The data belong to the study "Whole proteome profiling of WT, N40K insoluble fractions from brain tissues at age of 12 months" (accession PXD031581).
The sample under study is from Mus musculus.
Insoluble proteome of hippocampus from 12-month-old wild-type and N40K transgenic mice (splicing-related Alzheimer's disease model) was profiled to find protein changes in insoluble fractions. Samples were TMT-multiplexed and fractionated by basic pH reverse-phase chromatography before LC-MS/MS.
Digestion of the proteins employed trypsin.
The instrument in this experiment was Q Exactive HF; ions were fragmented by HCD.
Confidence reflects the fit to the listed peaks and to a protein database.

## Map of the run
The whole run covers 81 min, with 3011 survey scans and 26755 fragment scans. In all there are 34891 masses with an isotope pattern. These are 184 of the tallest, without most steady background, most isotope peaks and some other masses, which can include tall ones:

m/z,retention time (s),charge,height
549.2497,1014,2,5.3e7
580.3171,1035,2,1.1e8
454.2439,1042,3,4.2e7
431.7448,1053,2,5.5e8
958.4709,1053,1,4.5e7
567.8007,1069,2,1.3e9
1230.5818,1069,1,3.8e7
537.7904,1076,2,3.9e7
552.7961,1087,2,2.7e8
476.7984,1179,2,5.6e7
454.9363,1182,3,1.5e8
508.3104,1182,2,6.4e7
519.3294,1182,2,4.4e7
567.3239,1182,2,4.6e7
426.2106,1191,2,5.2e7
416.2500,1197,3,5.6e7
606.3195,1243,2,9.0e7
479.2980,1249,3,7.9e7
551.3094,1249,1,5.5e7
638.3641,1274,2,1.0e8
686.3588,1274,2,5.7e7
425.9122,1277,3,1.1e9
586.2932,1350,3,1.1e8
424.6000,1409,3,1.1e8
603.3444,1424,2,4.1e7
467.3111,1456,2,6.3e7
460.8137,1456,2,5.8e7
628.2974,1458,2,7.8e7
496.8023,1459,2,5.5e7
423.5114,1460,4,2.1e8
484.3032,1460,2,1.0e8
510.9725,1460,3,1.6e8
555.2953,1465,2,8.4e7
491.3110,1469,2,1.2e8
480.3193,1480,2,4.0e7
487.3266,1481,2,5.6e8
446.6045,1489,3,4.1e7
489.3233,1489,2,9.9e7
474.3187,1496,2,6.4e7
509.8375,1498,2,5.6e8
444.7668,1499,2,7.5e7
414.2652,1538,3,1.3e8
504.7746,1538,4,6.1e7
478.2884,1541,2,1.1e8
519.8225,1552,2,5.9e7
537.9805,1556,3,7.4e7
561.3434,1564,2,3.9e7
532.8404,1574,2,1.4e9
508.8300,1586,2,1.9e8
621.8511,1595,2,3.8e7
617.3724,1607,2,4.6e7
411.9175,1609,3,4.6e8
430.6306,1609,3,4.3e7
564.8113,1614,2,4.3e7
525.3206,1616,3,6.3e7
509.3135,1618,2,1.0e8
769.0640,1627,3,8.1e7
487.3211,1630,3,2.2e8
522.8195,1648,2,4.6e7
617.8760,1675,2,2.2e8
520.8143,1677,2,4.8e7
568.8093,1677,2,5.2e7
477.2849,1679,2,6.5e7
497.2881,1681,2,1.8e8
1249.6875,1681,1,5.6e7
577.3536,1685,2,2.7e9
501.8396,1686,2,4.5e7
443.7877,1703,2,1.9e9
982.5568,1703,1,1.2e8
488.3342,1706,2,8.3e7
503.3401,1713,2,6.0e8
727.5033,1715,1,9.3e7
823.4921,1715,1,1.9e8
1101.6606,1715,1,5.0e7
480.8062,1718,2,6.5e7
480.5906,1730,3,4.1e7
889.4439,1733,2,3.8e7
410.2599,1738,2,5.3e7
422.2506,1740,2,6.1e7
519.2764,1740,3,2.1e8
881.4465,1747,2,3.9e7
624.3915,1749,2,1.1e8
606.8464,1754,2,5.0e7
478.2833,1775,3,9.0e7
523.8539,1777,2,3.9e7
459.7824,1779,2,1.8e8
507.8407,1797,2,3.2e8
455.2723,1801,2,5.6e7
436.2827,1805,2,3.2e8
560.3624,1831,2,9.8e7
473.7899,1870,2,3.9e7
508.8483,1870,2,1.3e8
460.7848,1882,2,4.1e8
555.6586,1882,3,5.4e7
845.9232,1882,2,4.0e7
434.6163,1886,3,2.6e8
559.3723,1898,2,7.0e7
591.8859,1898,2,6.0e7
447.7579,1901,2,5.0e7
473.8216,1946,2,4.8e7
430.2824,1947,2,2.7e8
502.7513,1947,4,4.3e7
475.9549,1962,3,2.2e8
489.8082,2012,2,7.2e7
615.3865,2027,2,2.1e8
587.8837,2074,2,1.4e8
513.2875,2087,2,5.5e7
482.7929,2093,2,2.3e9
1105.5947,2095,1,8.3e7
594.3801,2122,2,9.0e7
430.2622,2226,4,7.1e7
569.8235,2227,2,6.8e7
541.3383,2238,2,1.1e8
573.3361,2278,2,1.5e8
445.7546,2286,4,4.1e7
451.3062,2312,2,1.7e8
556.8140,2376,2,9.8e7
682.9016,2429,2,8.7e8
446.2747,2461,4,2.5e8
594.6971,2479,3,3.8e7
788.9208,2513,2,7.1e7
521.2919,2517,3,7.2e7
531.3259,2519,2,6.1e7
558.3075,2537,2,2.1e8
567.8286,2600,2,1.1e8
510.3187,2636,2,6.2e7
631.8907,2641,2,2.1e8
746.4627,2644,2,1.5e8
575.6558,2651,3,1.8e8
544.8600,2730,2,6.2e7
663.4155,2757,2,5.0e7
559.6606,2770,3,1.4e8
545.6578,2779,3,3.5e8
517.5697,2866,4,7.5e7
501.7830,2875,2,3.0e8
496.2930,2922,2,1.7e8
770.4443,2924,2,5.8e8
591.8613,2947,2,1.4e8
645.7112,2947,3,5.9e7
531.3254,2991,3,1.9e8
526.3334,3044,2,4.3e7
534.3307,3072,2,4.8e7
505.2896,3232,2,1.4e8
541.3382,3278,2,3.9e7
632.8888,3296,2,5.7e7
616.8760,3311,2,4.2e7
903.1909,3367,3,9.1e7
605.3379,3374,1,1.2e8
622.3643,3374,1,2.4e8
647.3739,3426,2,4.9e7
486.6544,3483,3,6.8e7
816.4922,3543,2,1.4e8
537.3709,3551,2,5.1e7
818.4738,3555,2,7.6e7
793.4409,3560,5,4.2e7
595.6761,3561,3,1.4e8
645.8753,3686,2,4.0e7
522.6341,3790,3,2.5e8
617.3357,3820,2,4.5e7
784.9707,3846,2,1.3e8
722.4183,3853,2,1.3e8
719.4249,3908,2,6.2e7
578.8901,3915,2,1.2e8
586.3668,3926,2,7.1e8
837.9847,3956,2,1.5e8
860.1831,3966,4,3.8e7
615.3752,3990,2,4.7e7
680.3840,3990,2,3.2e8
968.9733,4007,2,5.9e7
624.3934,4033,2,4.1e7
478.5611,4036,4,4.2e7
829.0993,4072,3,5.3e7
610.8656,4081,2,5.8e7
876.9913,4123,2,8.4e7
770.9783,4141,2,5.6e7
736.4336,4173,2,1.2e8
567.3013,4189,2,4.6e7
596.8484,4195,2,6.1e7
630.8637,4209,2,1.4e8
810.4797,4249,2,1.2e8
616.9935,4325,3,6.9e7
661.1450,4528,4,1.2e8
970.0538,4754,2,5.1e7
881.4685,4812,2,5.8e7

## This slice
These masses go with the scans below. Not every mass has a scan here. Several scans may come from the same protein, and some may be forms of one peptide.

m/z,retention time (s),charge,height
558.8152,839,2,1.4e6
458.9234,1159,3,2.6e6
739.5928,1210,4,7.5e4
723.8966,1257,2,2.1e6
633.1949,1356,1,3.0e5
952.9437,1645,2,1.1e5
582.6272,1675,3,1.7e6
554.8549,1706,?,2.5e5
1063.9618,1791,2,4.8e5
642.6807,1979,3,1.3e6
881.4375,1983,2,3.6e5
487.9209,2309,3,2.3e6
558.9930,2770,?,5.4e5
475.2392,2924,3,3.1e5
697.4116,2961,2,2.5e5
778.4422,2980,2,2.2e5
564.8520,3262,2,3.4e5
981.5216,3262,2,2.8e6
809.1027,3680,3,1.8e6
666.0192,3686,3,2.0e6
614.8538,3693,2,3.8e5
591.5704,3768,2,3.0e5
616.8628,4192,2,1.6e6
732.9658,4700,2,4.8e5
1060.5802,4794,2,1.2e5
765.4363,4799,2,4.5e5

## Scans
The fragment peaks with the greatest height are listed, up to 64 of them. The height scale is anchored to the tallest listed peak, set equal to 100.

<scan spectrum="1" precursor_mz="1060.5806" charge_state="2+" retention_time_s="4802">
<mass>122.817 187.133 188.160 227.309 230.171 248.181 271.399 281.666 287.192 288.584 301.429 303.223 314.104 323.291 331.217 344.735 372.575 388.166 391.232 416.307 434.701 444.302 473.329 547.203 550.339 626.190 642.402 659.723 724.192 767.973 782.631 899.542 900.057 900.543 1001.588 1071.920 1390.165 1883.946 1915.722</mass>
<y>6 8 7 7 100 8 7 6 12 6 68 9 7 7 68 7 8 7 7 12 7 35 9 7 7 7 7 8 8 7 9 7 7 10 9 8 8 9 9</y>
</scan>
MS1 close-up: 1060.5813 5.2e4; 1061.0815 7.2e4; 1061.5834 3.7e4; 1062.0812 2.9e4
Candidate peptides:
1. (+229.16)-TLPTGC(+57.02)FNTPSIEK(+229.16)P (fairly high)
From: Laminin subunit gamma-1 (Lamc1, P02468)
Peaks accounted for: intact tag = 230.171 | a1 = 303.223 | b1 = 331.217 | a2 = 416.307 | b2 = 444.302 | y2 = 473.329 | b4 = 642.402 | y6 = 899.542

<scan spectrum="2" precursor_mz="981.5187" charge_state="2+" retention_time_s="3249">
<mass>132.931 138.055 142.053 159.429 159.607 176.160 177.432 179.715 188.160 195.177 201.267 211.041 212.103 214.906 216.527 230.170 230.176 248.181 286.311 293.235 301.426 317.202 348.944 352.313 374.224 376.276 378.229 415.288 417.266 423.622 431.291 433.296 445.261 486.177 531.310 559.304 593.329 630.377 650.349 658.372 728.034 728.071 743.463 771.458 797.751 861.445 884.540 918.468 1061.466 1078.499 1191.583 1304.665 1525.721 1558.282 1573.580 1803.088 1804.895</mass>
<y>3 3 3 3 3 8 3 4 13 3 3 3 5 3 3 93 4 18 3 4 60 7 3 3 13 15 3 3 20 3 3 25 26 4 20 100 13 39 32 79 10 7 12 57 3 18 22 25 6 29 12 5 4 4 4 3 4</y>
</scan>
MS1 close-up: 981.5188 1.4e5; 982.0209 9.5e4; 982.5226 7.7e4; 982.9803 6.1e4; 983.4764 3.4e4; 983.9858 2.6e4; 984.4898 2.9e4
Candidate peptides:
1. (+229.16)-SGANVLIC(+57.02)GPNGC(+57.02)GK(+229.16) (high)
From: ATP-binding cassette sub-family D member 3 (Abcd3, P55096)
Peaks accounted for: internal PN = 212.103 | intact tag = 230.170 | b1 = 317.202 | b2 = 374.224 | y1 = 376.276 | y2-H2O = 415.288 | a3 = 417.266 | y2 = 433.296 | b3 = 445.261 | internal PNGC(+57.02)G = 486.177 | a4 = 531.310 | b4 = 559.304 | y3 = 593.329 | a5 = 630.377 | y4 = 650.349 | b5 = 658.372 | a6 = 743.463 | b6 = 771.458 | y6 = 861.445 | b7 = 884.540 | y7 = 918.468 | y8-NH3 = 1061.466 | y8 = 1078.499 | y9 = 1191.583 | y10 = 1304.665

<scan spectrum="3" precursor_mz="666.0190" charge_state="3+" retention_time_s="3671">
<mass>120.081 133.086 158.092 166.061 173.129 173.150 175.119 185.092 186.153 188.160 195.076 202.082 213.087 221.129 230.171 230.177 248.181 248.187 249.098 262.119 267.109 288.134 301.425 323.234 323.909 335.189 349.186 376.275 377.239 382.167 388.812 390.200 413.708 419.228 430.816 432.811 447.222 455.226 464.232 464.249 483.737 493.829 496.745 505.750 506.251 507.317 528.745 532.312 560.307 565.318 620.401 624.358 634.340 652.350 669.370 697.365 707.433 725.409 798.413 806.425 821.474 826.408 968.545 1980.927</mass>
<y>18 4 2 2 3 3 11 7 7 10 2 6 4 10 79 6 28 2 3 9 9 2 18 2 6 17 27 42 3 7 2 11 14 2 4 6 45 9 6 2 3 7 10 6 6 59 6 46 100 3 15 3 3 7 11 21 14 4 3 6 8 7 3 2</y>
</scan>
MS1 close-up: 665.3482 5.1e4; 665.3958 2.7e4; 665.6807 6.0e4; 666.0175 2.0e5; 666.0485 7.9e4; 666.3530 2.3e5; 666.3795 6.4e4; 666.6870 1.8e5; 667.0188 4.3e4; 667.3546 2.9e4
Candidate peptides:
1. (+229.16)-C(+57.02)GIHETTFNSIMK(+229.16) (high)
From: Actin, cytoplasmic 1 (Actb, P60710) (or a close relative)
Peaks accounted for: F immonium = 120.081 | internal NS = 202.082 | intact tag = 230.171 | internal HE-H2O = 249.098 | internal FN = 262.119 | internal HE = 267.109 | b4^2 = 349.186 | y1 = 376.275 | b1 = 390.200 | b5^2 = 413.708 | a2 = 419.228 | b2 = 447.222 | b6-H2O^2 = 455.226 | b6^2 = 464.232 | b7-H2O^2 = 505.750 | b7-H2O^2 isotope = 506.251 | y2 = 507.317 | a3 = 532.312 | b3 = 560.307 | y3 = 620.401 | a4 = 669.370 | b4 = 697.365 | y4 = 707.433 | a5 = 798.413 | y5 = 821.474 | b5 = 826.408 | y6 = 968.545

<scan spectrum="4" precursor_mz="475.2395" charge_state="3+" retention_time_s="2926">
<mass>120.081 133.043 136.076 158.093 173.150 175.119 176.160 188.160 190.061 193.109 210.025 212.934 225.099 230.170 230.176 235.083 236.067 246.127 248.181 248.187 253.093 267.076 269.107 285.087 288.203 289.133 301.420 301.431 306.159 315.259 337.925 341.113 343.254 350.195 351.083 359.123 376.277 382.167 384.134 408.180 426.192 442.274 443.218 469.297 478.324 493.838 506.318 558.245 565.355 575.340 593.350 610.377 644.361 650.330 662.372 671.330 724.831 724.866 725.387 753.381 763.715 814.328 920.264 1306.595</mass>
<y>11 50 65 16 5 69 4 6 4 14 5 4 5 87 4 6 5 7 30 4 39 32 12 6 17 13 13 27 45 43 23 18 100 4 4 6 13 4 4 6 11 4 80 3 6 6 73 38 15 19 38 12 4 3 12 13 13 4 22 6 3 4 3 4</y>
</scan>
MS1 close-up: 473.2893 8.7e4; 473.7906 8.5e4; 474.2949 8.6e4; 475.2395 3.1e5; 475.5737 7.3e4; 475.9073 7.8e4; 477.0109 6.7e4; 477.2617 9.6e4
Candidate peptides:
1. (+229.16)-LYSC(+57.02)LDHMR (high)
From: HBS1-like protein (Hbs1l, Q69ZS7)
Peaks accounted for: C(cam) immonium = 133.043 | Y immonium = 136.076 | y1-NH3 = 158.093 | y1 = 175.119 | internal DH-CO = 225.099 | intact tag = 230.170 | internal DH = 253.093 | internal HM = 269.107 | y2-NH3 = 289.133 | y2 = 306.159 | a1 = 315.259 | b1 = 343.254 | internal DHM = 384.134 | y3-NH3 = 426.192 | y3 = 443.218 | a2 = 478.324 | b2 = 506.318 | y4 = 558.245 | a3 = 565.355 | b3-H2O = 575.340 | b3 = 593.350 | y5 = 671.330 | a4 = 725.387 | b4 = 753.381 | y6-NH3 = 814.328

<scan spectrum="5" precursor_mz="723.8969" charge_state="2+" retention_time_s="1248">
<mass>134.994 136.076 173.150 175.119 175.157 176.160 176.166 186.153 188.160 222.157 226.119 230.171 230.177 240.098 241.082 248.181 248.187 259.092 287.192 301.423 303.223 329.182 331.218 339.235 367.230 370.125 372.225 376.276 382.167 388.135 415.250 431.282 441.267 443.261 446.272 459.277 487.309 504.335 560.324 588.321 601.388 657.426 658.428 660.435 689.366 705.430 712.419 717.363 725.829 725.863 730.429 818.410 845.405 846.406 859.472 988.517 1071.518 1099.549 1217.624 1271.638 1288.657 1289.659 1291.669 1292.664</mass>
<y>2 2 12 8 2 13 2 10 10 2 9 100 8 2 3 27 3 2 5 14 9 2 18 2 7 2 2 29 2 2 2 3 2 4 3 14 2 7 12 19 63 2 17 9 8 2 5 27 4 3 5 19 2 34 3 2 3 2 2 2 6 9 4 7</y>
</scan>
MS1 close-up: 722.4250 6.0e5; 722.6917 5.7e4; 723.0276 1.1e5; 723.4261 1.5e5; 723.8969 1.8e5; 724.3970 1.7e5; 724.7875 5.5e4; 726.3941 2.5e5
Candidate peptides:
1. (+229.16)-TQEEEPQK(+229.16) (high)
From: Intersectin-2 (Itsn2, Q9Z0R6)
Peaks accounted for: internal PQ = 226.119 | intact tag = 230.171 | internal EE-H2O = 241.082 | internal EE = 259.092 | a1 = 303.223 | b1 = 331.218 | internal EEE-H2O = 370.125 | y1 = 376.276 | internal EEE = 388.135 | a2 = 431.282 | b2-H2O = 441.267 | b2 = 459.277 | y2-NH3 = 487.309 | y2 = 504.335 | a3 = 560.324 | b3 = 588.321 | y3 = 601.388 | a4 = 689.366 | y4-H2O = 712.419 | b4 = 717.363 | y4 = 730.429 | a5 = 818.410 | b5 = 846.406 | y5 = 859.472 | y6 = 988.517 | b7 = 1071.518 | y7-NH3 = 1099.549

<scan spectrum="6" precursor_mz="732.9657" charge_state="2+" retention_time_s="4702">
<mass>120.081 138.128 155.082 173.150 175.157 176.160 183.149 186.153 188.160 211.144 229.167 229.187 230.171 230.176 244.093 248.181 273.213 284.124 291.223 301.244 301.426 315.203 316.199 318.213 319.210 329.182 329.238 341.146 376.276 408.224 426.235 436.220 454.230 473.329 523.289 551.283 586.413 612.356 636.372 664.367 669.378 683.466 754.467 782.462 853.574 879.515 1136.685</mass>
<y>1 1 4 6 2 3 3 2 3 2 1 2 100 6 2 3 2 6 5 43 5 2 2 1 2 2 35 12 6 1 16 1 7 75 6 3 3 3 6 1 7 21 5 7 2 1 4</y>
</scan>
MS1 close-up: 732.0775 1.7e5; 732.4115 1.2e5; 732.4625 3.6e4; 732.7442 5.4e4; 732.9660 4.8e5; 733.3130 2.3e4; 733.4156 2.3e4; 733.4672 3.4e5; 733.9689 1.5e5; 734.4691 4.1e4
Candidate peptides:
1. (+229.16)-VPGEGLPLPK(+229.16) (high)
From: DnaJ homolog subfamily B member 1 (Dnajb1, Q9QYJ3)
Peaks accounted for: internal PG = 155.082 | internal LP-CO = 183.149 | internal LP = 211.144 | intact tag = 230.171 | internal GEG = 244.093 | internal PGE = 284.124 | a1 = 301.244 | b1 = 329.238 | internal PGEG = 341.146 | y1 = 376.276 | internal PGEGL = 454.230 | y2 = 473.329 | internal PGEGLP = 551.283 | y3 = 586.413 | b4 = 612.356 | b5 = 669.378 | y4 = 683.466 | a6 = 754.467 | b6 = 782.462 | y6 = 853.574 | b7 = 879.515 | y9 = 1136.685

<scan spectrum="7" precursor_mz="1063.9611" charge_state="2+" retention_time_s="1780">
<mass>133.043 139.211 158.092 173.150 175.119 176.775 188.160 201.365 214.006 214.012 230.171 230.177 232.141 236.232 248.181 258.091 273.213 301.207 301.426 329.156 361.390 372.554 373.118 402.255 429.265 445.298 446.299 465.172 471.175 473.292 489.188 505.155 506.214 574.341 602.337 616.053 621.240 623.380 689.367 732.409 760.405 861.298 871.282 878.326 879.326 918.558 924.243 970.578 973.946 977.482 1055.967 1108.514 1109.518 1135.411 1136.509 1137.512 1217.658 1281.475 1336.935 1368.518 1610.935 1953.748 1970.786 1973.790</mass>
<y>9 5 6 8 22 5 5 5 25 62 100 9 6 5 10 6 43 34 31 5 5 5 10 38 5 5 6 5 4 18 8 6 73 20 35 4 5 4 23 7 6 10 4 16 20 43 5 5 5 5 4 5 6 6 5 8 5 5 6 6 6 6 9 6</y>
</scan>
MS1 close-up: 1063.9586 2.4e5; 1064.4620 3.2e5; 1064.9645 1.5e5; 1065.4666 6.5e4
Candidate peptides:
1. (+229.16)-ATAESASEC(+57.02)LPC(+57.02)DC(+57.02)NGR (high)
From: a variant or close relative of Laminin subunit gamma-1 (Lamc1, P02468)
Peaks accounted for: C(cam) immonium = 133.043 | y1-NH3 = 158.092 | y1 = 175.119 | intact tag = 230.171 | y2 = 232.141 | internal PC(+57.02) = 258.091 | a1 = 273.213 | b1 = 301.207 | y3-NH3 = 329.156 | internal PC(+57.02)D = 373.118 | b2 = 402.255 | a3 = 445.298 | b3 = 473.292 | y4-NH3 = 489.188 | y4 = 506.214 | a4 = 574.341 | b4 = 602.337 | y5 = 621.240 | b5 = 689.367 | a6 = 732.409 | b6 = 760.405 | y7-NH3 = 861.298 | y7 = 878.326 | a9 = 1108.514 | a9 isotope = 1109.518 | b9 = 1136.509

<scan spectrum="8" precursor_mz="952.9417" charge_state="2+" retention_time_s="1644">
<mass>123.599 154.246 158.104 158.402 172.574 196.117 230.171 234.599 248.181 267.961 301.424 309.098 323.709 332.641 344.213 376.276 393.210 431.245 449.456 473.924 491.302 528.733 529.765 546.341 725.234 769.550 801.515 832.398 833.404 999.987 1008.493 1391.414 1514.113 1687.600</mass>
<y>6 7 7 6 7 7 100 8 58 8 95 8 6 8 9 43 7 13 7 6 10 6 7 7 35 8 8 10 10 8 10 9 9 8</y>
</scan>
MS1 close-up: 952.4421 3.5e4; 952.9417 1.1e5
Candidate peptides:
1. (+229.16)-NSQGSEM(+15.99)FGDDDK(+229.16) at M+1 (medium)
From: Desmoplakin (Dsp, E9Q557), if the peptide is right
Peaks accounted for: intact tag = 230.171 | b1 = 344.213 | y1 = 376.276 | b2 = 431.245 | y2 = 491.302 | b6 = 832.398 | b6 isotope = 833.404

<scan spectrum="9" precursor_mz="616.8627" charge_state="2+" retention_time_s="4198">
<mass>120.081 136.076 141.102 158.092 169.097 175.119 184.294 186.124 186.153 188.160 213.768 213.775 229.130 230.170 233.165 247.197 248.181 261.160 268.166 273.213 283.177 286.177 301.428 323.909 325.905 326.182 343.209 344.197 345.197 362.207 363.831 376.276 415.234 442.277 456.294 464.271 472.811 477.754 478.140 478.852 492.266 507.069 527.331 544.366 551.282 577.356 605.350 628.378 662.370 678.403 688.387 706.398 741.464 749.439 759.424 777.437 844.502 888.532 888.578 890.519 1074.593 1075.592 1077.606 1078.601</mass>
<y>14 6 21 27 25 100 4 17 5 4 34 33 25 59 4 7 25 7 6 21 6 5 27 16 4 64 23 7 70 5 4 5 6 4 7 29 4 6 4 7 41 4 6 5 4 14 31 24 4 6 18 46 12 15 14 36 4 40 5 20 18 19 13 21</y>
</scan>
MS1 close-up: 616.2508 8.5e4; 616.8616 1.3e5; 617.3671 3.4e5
Candidate peptides:
1. (+229.16)-DFITALPAR (high)
From: F-box/WD repeat-containing protein 1A (Btrc, Q3ULA2)
Peaks accounted for: F immonium = 120.081 | internal PA-CO = 141.102 | y1-NH3 = 158.092 | internal PA = 169.097 | y1 = 175.119 | y2-NH3 = 229.130 | intact tag = 230.170 | internal FI-CO = 233.165 | internal FI = 261.160 | internal ITA-H2O = 268.166 | internal ITA = 286.177 | y3-NH3 = 326.182 | y3 = 343.209 | internal FIT-H2O = 344.197 | b1 = 345.197 | internal FIT = 362.207 | y4 = 456.294 | a2 = 464.271 | b2 = 492.266 | y5 = 527.331 | a3 = 577.356 | b3 = 605.350 | y6 = 628.378 | a4 = 678.403 | b4-H2O = 688.387 | b4 = 706.398 | y7 = 741.464 | a5 = 749.439 | b5-H2O = 759.424 | b5 = 777.437 | y8 = 888.532 | b6 = 890.519

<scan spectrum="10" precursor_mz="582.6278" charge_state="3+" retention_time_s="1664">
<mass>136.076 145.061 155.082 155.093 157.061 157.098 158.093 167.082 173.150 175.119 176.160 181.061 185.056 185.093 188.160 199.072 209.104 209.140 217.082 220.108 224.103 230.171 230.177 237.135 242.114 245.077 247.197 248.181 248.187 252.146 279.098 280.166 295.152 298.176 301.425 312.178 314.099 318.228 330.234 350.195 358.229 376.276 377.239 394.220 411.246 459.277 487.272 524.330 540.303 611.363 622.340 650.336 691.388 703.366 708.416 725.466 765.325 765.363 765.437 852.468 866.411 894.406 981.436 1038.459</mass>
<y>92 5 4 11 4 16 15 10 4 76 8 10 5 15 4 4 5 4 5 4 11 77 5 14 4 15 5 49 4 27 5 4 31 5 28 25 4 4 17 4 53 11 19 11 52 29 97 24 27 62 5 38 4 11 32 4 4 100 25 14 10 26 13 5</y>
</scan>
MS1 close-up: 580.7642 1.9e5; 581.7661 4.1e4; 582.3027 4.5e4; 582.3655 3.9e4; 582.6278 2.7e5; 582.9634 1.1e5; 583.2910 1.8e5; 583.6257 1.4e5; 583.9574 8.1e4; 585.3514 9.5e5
Candidate peptides:
1. (+229.16)-QEYDESGPSIVHR (high)
From: Actin, cytoplasmic 1 (Actb, P60710) (or a close relative)
Peaks accounted for: Y immonium = 136.076 | internal SG = 145.061 | internal GP = 155.082 | internal PS-CO = 157.098 | y1-NH3 = 158.093 | internal PS-H2O = 167.082 | y1 = 175.119 | internal PS = 185.093 | internal ES-H2O = 199.072 | internal VH-CO = 209.140 | internal ES = 217.082 | internal SGP-H2O = 224.103 | intact tag = 230.171 | internal VH = 237.135 | internal SGP = 242.114 | internal DE = 245.077 | internal YD = 279.098 | internal PSI-H2O = 280.166 | y2-NH3 = 295.152 | internal PSI = 298.176 | y2 = 312.178 | a1 = 330.234 | b1 = 358.229 | y3-NH3 = 394.220 | y3 = 411.246 | a2 = 459.277 | b2 = 487.272 | y4 = 524.330 | y5 = 611.363 | a3 = 622.340 | b3 = 650.336 | y6-NH3 = 691.388 | y6 = 708.416 | b4 = 765.363 | y7 = 765.437 | y8 = 852.468 | a5 = 866.411 | b5 = 894.406 | b6 = 981.436 | b7 = 1038.459

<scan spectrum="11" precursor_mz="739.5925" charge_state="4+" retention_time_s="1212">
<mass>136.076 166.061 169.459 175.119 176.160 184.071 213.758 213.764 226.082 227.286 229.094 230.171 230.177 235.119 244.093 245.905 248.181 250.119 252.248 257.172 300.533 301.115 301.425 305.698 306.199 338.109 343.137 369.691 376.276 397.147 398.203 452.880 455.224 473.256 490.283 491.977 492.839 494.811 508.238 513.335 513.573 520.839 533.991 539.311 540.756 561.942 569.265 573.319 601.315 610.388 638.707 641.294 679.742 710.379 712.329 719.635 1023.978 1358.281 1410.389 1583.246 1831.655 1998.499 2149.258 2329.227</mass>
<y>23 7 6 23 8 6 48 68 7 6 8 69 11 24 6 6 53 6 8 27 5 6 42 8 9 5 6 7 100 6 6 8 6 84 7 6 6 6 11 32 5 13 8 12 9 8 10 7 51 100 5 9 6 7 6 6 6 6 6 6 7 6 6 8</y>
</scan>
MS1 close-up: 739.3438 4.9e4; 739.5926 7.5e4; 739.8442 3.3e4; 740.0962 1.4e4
Candidate peptides: not identified

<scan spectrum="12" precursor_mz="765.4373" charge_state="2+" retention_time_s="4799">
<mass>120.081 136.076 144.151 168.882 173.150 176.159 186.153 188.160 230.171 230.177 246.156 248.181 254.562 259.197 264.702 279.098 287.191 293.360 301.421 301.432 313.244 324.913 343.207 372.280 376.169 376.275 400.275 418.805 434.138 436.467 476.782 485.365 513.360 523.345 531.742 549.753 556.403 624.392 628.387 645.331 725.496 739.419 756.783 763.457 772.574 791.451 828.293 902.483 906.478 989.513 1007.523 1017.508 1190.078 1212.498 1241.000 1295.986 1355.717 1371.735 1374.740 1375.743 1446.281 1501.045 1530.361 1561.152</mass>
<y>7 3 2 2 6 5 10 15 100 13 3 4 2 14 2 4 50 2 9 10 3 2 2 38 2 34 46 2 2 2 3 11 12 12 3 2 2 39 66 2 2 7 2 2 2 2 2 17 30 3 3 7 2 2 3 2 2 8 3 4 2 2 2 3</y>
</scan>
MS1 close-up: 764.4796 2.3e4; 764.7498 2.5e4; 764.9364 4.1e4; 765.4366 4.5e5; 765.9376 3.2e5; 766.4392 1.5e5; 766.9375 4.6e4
Candidate peptides:
1. (+229.16)-GLIDYDTFK(+229.16) (high)
From: Desmoplakin (Dsp, E9Q557)
Peaks accounted for: F immonium = 120.081 | Y immonium = 136.076 | intact tag = 230.171 | a1 = 259.197 | internal DY = 279.098 | b1 = 287.191 | a2 = 372.280 | y1 = 376.275 | b2 = 400.275 | a3 = 485.365 | b3 = 513.360 | y2 = 523.345 | y3 = 624.392 | b4 = 628.387 | y4 = 739.419 | a5 = 763.457 | b5 = 791.451 | y5 = 902.483 | b6 = 906.478 | b7-H2O = 989.513 | b7 = 1007.523 | y6 = 1017.508

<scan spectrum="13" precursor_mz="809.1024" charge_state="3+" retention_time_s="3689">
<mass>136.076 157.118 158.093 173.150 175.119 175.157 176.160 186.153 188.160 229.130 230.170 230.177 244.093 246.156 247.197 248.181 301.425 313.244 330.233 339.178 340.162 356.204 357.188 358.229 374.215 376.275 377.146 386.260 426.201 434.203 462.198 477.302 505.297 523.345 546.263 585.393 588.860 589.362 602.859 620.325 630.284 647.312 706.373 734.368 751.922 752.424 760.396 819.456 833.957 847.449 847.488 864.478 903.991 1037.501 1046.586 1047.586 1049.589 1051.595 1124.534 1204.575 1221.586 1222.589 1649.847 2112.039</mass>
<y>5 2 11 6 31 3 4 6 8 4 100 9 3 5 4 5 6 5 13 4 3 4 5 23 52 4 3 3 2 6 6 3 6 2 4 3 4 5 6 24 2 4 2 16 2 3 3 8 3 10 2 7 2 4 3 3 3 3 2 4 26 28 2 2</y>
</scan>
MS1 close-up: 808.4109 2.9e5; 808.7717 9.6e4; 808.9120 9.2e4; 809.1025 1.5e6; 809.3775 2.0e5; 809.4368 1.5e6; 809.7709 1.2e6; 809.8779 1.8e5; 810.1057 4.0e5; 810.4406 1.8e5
Candidate peptides:
1. (+229.16)-QFDNLK(+229.16)PSGGYITGDQAR (high)
From: Intersectin-2 (Itsn2, Q9Z0R6)
Peaks accounted for: Y immonium = 136.076 | y1-NH3 = 158.093 | y1 = 175.119 | y2-NH3 = 229.130 | intact tag = 230.170 | internal DQ = 244.093 | y2 = 246.156 | a1 = 330.233 | y3-H2O = 356.204 | y3-NH3 = 357.188 | b1 = 358.229 | y3 = 374.215 | internal FDN = 377.146 | internal PSGGY = 462.198 | a2 = 477.302 | b2 = 505.297 | y5 = 546.263 | internal NLK(+229.16) = 585.393 | b6^2 = 602.859 | b3 = 620.325 | y6-NH3 = 630.284 | y6 = 647.312 | a4 = 706.373 | b4 = 734.368 | b10^2 = 751.922 | b10^2 isotope = 752.424 | y7 = 760.396 | a5 = 819.456 | b5 = 847.449 | y10 = 1037.501 | y11 = 1124.534 | y12 = 1221.586 | y12 isotope = 1222.589

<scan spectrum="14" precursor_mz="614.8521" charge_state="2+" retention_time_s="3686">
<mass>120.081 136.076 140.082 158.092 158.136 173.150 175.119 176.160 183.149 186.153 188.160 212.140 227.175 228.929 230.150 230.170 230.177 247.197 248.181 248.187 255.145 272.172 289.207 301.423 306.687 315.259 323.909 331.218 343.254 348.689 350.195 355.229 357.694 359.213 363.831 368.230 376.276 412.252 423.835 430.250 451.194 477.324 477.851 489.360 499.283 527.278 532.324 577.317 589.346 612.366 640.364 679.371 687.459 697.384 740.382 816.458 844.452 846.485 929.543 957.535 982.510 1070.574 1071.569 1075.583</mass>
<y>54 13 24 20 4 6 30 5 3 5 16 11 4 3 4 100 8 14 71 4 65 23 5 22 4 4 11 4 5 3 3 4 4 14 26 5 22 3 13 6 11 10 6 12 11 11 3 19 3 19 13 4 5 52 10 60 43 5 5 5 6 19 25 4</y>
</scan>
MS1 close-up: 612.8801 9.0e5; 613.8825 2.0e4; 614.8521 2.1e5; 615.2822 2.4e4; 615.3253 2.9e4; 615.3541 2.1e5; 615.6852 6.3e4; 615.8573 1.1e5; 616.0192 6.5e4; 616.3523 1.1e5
Candidate peptides:
1. (+229.16)-H(+15.99)GSLGFLPR (fairly high)
From: Large ribosomal subunit protein uL3 (Rpl3, P27659)
Peaks accounted for: F immonium = 120.081 | y1-NH3 = 158.092 | y1 = 175.119 | intact tag = 230.170 | y2-NH3 = 255.145 | y2 = 272.172 | a1 = 355.229 | y3-NH3 = 368.230 | a2 = 412.252 | a3 = 499.283 | b3 = 527.278 | y4 = 532.324 | y5 = 589.346 | a4 = 612.366 | b4 = 640.364 | b5-H2O = 679.371 | b5 = 697.384 | a6 = 816.458 | b6 = 844.452 | y8 = 846.485 | a7 = 929.543 | b7 = 957.535

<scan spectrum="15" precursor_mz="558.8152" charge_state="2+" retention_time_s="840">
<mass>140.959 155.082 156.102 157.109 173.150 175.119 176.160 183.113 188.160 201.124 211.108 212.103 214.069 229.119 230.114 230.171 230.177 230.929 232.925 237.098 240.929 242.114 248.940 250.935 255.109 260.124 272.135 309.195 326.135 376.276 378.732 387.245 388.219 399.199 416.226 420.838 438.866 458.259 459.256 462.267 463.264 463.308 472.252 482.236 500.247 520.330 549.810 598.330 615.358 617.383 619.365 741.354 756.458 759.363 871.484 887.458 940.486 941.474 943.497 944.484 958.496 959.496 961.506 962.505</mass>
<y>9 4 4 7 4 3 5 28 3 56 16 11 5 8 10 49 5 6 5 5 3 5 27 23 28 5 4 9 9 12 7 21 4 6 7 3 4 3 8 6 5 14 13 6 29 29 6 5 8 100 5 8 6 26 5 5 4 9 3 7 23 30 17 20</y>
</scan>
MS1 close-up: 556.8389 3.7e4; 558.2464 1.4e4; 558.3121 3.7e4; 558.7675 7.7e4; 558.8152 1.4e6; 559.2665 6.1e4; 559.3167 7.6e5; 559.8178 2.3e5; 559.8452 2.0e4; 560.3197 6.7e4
Candidate peptides:
1. EVDRPGSK(+229.16) (high)
From: Large ribosomal subunit protein uL3 (Rpl3, P27659)
Peaks accounted for: internal PG = 155.082 | a2 = 201.124 | b2-H2O = 211.108 | b2 = 229.119 | intact tag = 230.171 | b4-NH3^2 = 242.114 | internal DR = 272.135 | y4^2 = 309.195 | b3-H2O = 326.135 | y1 = 376.276 | y5-NH3^2 = 378.732 | y5^2 = 387.245 | y2 = 463.308 | a4 = 472.252 | b4-H2O = 482.236 | b4 = 500.247 | y3 = 520.330 | p-H2O^2 = 549.810 | y4 = 617.383 | b7 = 741.354 | y5-NH3 = 756.458 | y6-NH3 = 871.484

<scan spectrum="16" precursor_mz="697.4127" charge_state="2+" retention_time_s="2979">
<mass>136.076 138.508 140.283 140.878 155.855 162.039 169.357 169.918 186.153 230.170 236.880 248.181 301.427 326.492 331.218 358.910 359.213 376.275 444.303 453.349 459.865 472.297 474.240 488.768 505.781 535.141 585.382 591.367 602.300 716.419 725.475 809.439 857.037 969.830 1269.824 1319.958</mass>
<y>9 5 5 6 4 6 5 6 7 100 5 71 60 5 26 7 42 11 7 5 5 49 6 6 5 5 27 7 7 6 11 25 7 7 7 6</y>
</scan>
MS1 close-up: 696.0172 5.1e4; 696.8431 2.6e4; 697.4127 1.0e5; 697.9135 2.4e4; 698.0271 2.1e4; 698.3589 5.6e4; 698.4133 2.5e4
Candidate peptides:
1. (+229.16)-ELIMSNTK(+229.16) (high)
From: Intersectin-2 (Itsn2, Q9Z0R6)
Peaks accounted for: intact tag = 230.170 | a1 = 331.218 | b1 = 359.213 | y1 = 376.275 | a2 = 444.303 | b2 = 472.297 | b3 = 585.382 | y3 = 591.367 | b4 = 716.419 | y5 = 809.439

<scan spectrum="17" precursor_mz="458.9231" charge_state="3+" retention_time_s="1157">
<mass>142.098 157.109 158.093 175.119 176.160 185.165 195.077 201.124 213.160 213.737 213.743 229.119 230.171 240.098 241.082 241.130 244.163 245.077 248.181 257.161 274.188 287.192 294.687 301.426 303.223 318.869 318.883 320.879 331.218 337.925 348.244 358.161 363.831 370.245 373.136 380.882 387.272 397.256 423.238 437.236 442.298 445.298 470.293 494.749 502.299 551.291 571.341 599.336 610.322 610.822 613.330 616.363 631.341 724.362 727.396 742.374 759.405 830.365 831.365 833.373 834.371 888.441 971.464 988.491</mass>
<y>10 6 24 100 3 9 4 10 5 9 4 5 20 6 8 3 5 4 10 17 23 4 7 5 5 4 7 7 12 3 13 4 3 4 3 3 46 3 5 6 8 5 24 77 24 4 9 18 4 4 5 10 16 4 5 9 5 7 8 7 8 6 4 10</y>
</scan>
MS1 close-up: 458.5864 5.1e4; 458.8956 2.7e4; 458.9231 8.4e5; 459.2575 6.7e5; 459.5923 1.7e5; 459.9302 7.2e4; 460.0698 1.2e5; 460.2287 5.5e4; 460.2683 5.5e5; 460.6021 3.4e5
Candidate peptides:
1. (+229.16)-TREQEDIVR (high)
From: Intersectin-2 (Itsn2, Q9Z0R6)
Peaks accounted for: y1-H2O = 157.109 | y1-NH3 = 158.093 | y1 = 175.119 | internal IV-CO = 185.165 | internal DI-CO = 201.124 | internal IV = 213.160 | internal DI = 229.119 | intact tag = 230.171 | b2^2 = 244.163 | internal ED = 245.077 | y2-NH3 = 257.161 | y2 = 274.188 | a1 = 303.223 | b1 = 331.218 | internal EDI = 358.161 | y3-NH3 = 370.245 | internal QED = 373.136 | y3 = 387.272 | b5^2 = 437.236 | b2-NH3 = 470.293 | b6^2 = 494.749 | y4 = 502.299 | b7^2 = 551.291 | b3-NH3 = 599.336 | y5-H2O = 613.330 | b3 = 616.363 | y5 = 631.341 | b4-NH3 = 727.396 | y6-NH3 = 742.374 | y6 = 759.405 | y7 = 888.441 | b6-NH3 = 971.464 | b6 = 988.491

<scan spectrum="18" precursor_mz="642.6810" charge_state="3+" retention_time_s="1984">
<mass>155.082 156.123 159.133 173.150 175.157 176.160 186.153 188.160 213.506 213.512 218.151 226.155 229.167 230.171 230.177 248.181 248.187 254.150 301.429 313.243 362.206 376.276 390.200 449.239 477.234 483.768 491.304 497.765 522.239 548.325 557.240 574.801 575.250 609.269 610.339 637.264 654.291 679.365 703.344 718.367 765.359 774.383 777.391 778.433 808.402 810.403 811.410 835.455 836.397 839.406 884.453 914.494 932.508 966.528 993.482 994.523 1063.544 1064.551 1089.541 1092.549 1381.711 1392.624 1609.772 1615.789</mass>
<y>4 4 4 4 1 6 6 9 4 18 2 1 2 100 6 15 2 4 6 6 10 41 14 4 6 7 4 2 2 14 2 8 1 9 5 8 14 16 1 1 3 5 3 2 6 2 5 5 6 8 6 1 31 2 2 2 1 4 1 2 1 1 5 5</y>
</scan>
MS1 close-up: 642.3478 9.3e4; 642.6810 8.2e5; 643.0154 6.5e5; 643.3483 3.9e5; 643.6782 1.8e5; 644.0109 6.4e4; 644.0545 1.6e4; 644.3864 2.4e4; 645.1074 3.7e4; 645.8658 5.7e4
Candidate peptides:
1. (+229.16)-C(+57.02)SC(+57.02)K(+229.16)PGVMGDK(+229.16) (high)
From: Laminin subunit gamma-1 (Lamc1, P02468)
Peaks accounted for: intact tag = 230.171 | internal PGV = 254.150 | a1 = 362.206 | y1 = 376.276 | b1 = 390.200 | a2 = 449.239 | b2 = 477.234 | y2 = 491.304 | b4^2 = 497.765 | y3 = 548.325 | internal PGVMGD = 557.240 | b6^2 = 574.801 | a3 = 609.269 | b3 = 637.264 | y4 = 679.365 | b9^2 = 718.367 | y5 = 778.433 | y6 = 835.455 | y7-H2O = 914.494 | y7 = 932.508 | a4 = 966.528 | b4 = 994.523

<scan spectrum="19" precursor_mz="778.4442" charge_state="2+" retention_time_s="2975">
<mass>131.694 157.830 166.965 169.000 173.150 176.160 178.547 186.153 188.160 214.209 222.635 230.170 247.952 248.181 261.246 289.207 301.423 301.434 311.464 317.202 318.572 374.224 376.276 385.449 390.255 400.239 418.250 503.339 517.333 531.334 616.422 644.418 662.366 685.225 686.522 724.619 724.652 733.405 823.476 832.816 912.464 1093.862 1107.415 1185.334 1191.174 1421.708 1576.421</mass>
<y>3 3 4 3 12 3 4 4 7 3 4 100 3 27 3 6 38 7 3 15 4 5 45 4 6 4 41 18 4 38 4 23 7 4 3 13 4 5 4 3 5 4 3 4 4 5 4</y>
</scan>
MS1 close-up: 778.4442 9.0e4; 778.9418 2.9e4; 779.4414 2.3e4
Candidate peptides: no confident match

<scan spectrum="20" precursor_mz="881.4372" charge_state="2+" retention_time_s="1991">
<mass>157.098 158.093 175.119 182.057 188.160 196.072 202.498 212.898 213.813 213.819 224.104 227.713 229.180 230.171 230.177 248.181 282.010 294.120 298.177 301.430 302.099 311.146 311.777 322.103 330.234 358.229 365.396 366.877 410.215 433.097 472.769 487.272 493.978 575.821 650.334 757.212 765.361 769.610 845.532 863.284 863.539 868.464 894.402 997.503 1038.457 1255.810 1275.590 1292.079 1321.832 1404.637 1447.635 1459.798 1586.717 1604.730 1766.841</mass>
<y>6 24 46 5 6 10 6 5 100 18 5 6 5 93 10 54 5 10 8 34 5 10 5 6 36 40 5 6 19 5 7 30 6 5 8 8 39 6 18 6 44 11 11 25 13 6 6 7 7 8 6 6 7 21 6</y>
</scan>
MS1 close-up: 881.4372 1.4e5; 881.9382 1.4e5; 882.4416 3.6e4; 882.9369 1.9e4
Against scan 10, the neutral mass is about 16.00 Da heavier. Recurring here: that scan's b1, b2, b3, b4, b5, b7 and y1. Moved by the same mass: scan 10's y8 to 868.464.
Candidate peptides:
1. (+229.16)-QEYDESGPSIVH(+15.99)R (medium)
From: Actin, cytoplasmic 1 (Actb, P60710) (or a close relative), if the peptide is right
Peaks accounted for: y1-NH3 = 158.093 | y1 = 175.119 | intact tag = 230.171 | internal PSI = 298.177 | y2-NH3 = 311.146 | a1 = 330.234 | b1 = 358.229 | y3-NH3 = 410.215 | b2 = 487.272 | b3 = 650.334 | b4 = 765.361 | y8 = 868.464 | b5 = 894.402 | y9 = 997.503 | b7 = 1038.457 | y11 = 1275.590 | y12 = 1404.637

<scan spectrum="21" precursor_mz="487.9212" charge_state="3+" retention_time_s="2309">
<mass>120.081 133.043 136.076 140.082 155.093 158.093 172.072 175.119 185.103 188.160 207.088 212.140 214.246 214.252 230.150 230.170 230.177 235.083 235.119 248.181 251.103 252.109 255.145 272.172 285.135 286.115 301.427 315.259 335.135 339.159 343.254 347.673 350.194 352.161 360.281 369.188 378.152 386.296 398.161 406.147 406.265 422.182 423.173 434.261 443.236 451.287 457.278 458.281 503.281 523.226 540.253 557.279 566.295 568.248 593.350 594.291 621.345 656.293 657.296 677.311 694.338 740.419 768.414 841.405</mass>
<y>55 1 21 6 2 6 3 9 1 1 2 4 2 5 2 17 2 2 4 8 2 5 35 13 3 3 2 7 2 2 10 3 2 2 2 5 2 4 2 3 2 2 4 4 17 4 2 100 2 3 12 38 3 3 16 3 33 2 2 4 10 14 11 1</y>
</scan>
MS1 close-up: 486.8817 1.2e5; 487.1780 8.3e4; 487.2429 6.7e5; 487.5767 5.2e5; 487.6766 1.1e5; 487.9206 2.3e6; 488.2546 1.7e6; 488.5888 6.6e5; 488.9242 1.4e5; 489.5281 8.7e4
Candidate peptides:
1. (+229.16)-LDYFHNGNPR (high)
From: Regulatory-associated protein of mTOR (Rptor, Q8K4Q0)
Peaks accounted for: F immonium = 120.081 | Y immonium = 136.076 | y1-NH3 = 158.093 | internal NG = 172.072 | y1 = 175.119 | intact tag = 230.170 | internal HN = 252.109 | y2-NH3 = 255.145 | y2 = 272.172 | internal FH = 285.135 | internal NGN = 286.115 | a1 = 315.259 | y6-NH3^2 = 339.159 | b1 = 343.254 | y6^2 = 347.673 | y3-NH3 = 369.188 | internal HNGN = 423.173 | y4 = 443.236 | b2 = 458.281 | y5-NH3 = 540.253 | y5 = 557.279 | a3 = 593.350 | b3 = 621.345 | y6-NH3 = 677.311 | y6 = 694.338 | a4 = 740.419 | b4 = 768.414 | y7 = 841.405

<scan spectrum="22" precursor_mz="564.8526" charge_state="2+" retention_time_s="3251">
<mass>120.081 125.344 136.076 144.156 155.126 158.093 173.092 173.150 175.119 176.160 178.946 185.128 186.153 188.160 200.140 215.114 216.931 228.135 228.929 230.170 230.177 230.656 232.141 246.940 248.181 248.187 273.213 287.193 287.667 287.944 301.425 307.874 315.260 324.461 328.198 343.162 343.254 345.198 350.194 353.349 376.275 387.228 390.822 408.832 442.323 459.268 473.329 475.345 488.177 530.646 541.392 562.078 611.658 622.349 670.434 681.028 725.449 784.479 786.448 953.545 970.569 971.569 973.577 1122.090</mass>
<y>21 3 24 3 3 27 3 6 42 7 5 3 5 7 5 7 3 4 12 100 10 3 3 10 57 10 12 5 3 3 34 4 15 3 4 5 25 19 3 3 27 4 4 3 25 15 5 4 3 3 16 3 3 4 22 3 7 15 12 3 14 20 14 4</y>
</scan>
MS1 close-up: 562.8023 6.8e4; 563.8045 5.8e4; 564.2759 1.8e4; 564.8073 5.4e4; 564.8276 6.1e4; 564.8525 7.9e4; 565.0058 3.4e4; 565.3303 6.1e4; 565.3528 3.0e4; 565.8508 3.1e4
Candidate peptides:
1. (+229.16)-LVVENLGR (high)
From: Protein ABHD8 (Abhd8, Q8R0P8)
Peaks accounted for: y1-NH3 = 158.093 | y1 = 175.119 | y2-NH3 = 215.114 | intact tag = 230.170 | y2 = 232.141 | a1 = 315.260 | y3-NH3 = 328.198 | internal VEN = 343.162 | b1 = 343.254 | b2 = 442.323 | y4 = 459.268 | b3 = 541.392 | b4 = 670.434 | b5 = 784.479 | y7 = 786.448

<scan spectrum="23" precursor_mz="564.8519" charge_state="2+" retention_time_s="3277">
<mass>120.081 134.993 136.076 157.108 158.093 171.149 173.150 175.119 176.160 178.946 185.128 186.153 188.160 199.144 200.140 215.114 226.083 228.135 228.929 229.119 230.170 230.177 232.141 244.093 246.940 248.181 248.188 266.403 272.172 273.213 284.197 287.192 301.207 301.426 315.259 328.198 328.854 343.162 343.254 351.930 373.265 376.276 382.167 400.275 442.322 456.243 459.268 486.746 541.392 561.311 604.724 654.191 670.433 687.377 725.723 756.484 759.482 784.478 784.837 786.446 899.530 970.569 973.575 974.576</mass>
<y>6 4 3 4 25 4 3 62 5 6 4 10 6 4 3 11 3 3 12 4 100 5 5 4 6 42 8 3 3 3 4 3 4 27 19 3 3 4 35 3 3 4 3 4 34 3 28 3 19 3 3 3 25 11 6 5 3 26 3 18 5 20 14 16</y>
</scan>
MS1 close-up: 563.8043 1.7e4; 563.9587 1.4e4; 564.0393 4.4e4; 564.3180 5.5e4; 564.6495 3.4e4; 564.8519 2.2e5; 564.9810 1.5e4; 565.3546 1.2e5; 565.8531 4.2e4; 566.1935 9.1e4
Same precursor as scan 22 and at about the same time. The peaks in common include scan 22's b2, b3, b4, b5, y1, y2, y4 and y7.
Candidate peptides:
1. (+229.16)-LVVENLGR (high)
From: Protein ABHD8 (Abhd8, Q8R0P8)
Peaks accounted for: y1-H2O = 157.108 | y1-NH3 = 158.093 | internal VV-CO = 171.149 | y1 = 175.119 | internal VV = 199.144 | internal NL-CO = 200.140 | y2-NH3 = 215.114 | internal EN-H2O = 226.083 | internal NL = 228.135 | internal VE = 229.119 | intact tag = 230.170 | y2 = 232.141 | internal EN = 244.093 | a1 = 315.259 | y3-NH3 = 328.198 | internal VEN = 343.162 | b1 = 343.254 | b2 = 442.322 | internal VENL = 456.243 | y4 = 459.268 | b3 = 541.392 | b4 = 670.433 | y6 = 687.377 | a5 = 756.484 | b5 = 784.478 | y7 = 786.446

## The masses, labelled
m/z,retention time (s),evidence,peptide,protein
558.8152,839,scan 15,EVDRPGSK(+229.16),Rpl3
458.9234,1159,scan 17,(+229.16)-TREQEDIVR,Itsn2
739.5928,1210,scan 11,unassigned,-
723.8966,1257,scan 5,(+229.16)-TQEEEPQK(+229.16),Itsn2
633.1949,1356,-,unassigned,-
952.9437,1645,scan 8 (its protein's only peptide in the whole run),(+229.16)-NSQGSEM(+15.99)FGDDDK(+229.16) at M+1 (uncertain),"Dsp, if the peptide is right (rests on one peptide)"
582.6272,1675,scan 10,(+229.16)-QEYDESGPSIVHR,Actb (or a close relative)
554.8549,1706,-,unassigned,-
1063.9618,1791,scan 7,(+229.16)-ATAESASEC(+57.02)LPC(+57.02)DC(+57.02)NGR,a variant or close relative of Lamc1
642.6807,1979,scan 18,(+229.16)-C(+57.02)SC(+57.02)K(+229.16)PGVMGDK(+229.16),Lamc1
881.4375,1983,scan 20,(+229.16)-QEYDESGPSIVH(+15.99)R (uncertain),"Actb (or a close relative), if the peptide is right"
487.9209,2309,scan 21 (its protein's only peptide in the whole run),(+229.16)-LDYFHNGNPR,Rptor (rests on one peptide)
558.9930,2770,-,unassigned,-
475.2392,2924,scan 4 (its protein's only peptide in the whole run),(+229.16)-LYSC(+57.02)LDHMR,Hbs1l (rests on one peptide)
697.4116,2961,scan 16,(+229.16)-ELIMSNTK(+229.16),Itsn2
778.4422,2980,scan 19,unassigned,-
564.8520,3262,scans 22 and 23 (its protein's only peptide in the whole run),(+229.16)-LVVENLGR,Abhd8 (rests on one peptide)
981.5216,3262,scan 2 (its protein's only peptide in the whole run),(+229.16)-SGANVLIC(+57.02)GPNGC(+57.02)GK(+229.16),Abcd3 (rests on one peptide)
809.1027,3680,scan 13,(+229.16)-QFDNLK(+229.16)PSGGYITGDQAR,Itsn2
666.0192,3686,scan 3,(+229.16)-C(+57.02)GIHETTFNSIMK(+229.16),Actb (or a close relative)
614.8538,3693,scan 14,(+229.16)-H(+15.99)GSLGFLPR,Rpl3
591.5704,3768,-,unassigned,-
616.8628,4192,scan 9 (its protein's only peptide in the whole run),(+229.16)-DFITALPAR,Btrc (rests on one peptide)
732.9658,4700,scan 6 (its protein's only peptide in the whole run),(+229.16)-VPGEGLPLPK(+229.16),Dnajb1 (rests on one peptide)
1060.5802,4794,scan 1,(+229.16)-TLPTGC(+57.02)FNTPSIEK(+229.16)P,Lamc1
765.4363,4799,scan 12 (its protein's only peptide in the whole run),(+229.16)-GLIDYDTFK(+229.16),Dsp (rests on one peptide)

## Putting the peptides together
- Scans 1, 7 and 18: 3 peptides of Laminin subunit gamma-1 (Lamc1, P02468) or of its close relatives.
- Scans 3 and 10: 2 peptides of Actin, cytoplasmic 1 (Actb, P60710). These scans cover residues 272-284 and 360-372 of its 375 residues. Each could also come from a close relative. Scan 20 may belong here too.
- Scans 5, 13, 16 and 17: 4 peptides of Intersectin-2 (Itsn2, Q9Z0R6). These scans cover residues 29-46, 351-358, 476-484 and 1221-1228 of its 1659 residues.
- Scans 14 and 15: 2 peptides of Large ribosomal subunit protein uL3 (Rpl3, P27659). These scans cover residues 11-19 and 59-66 of its 403 residues.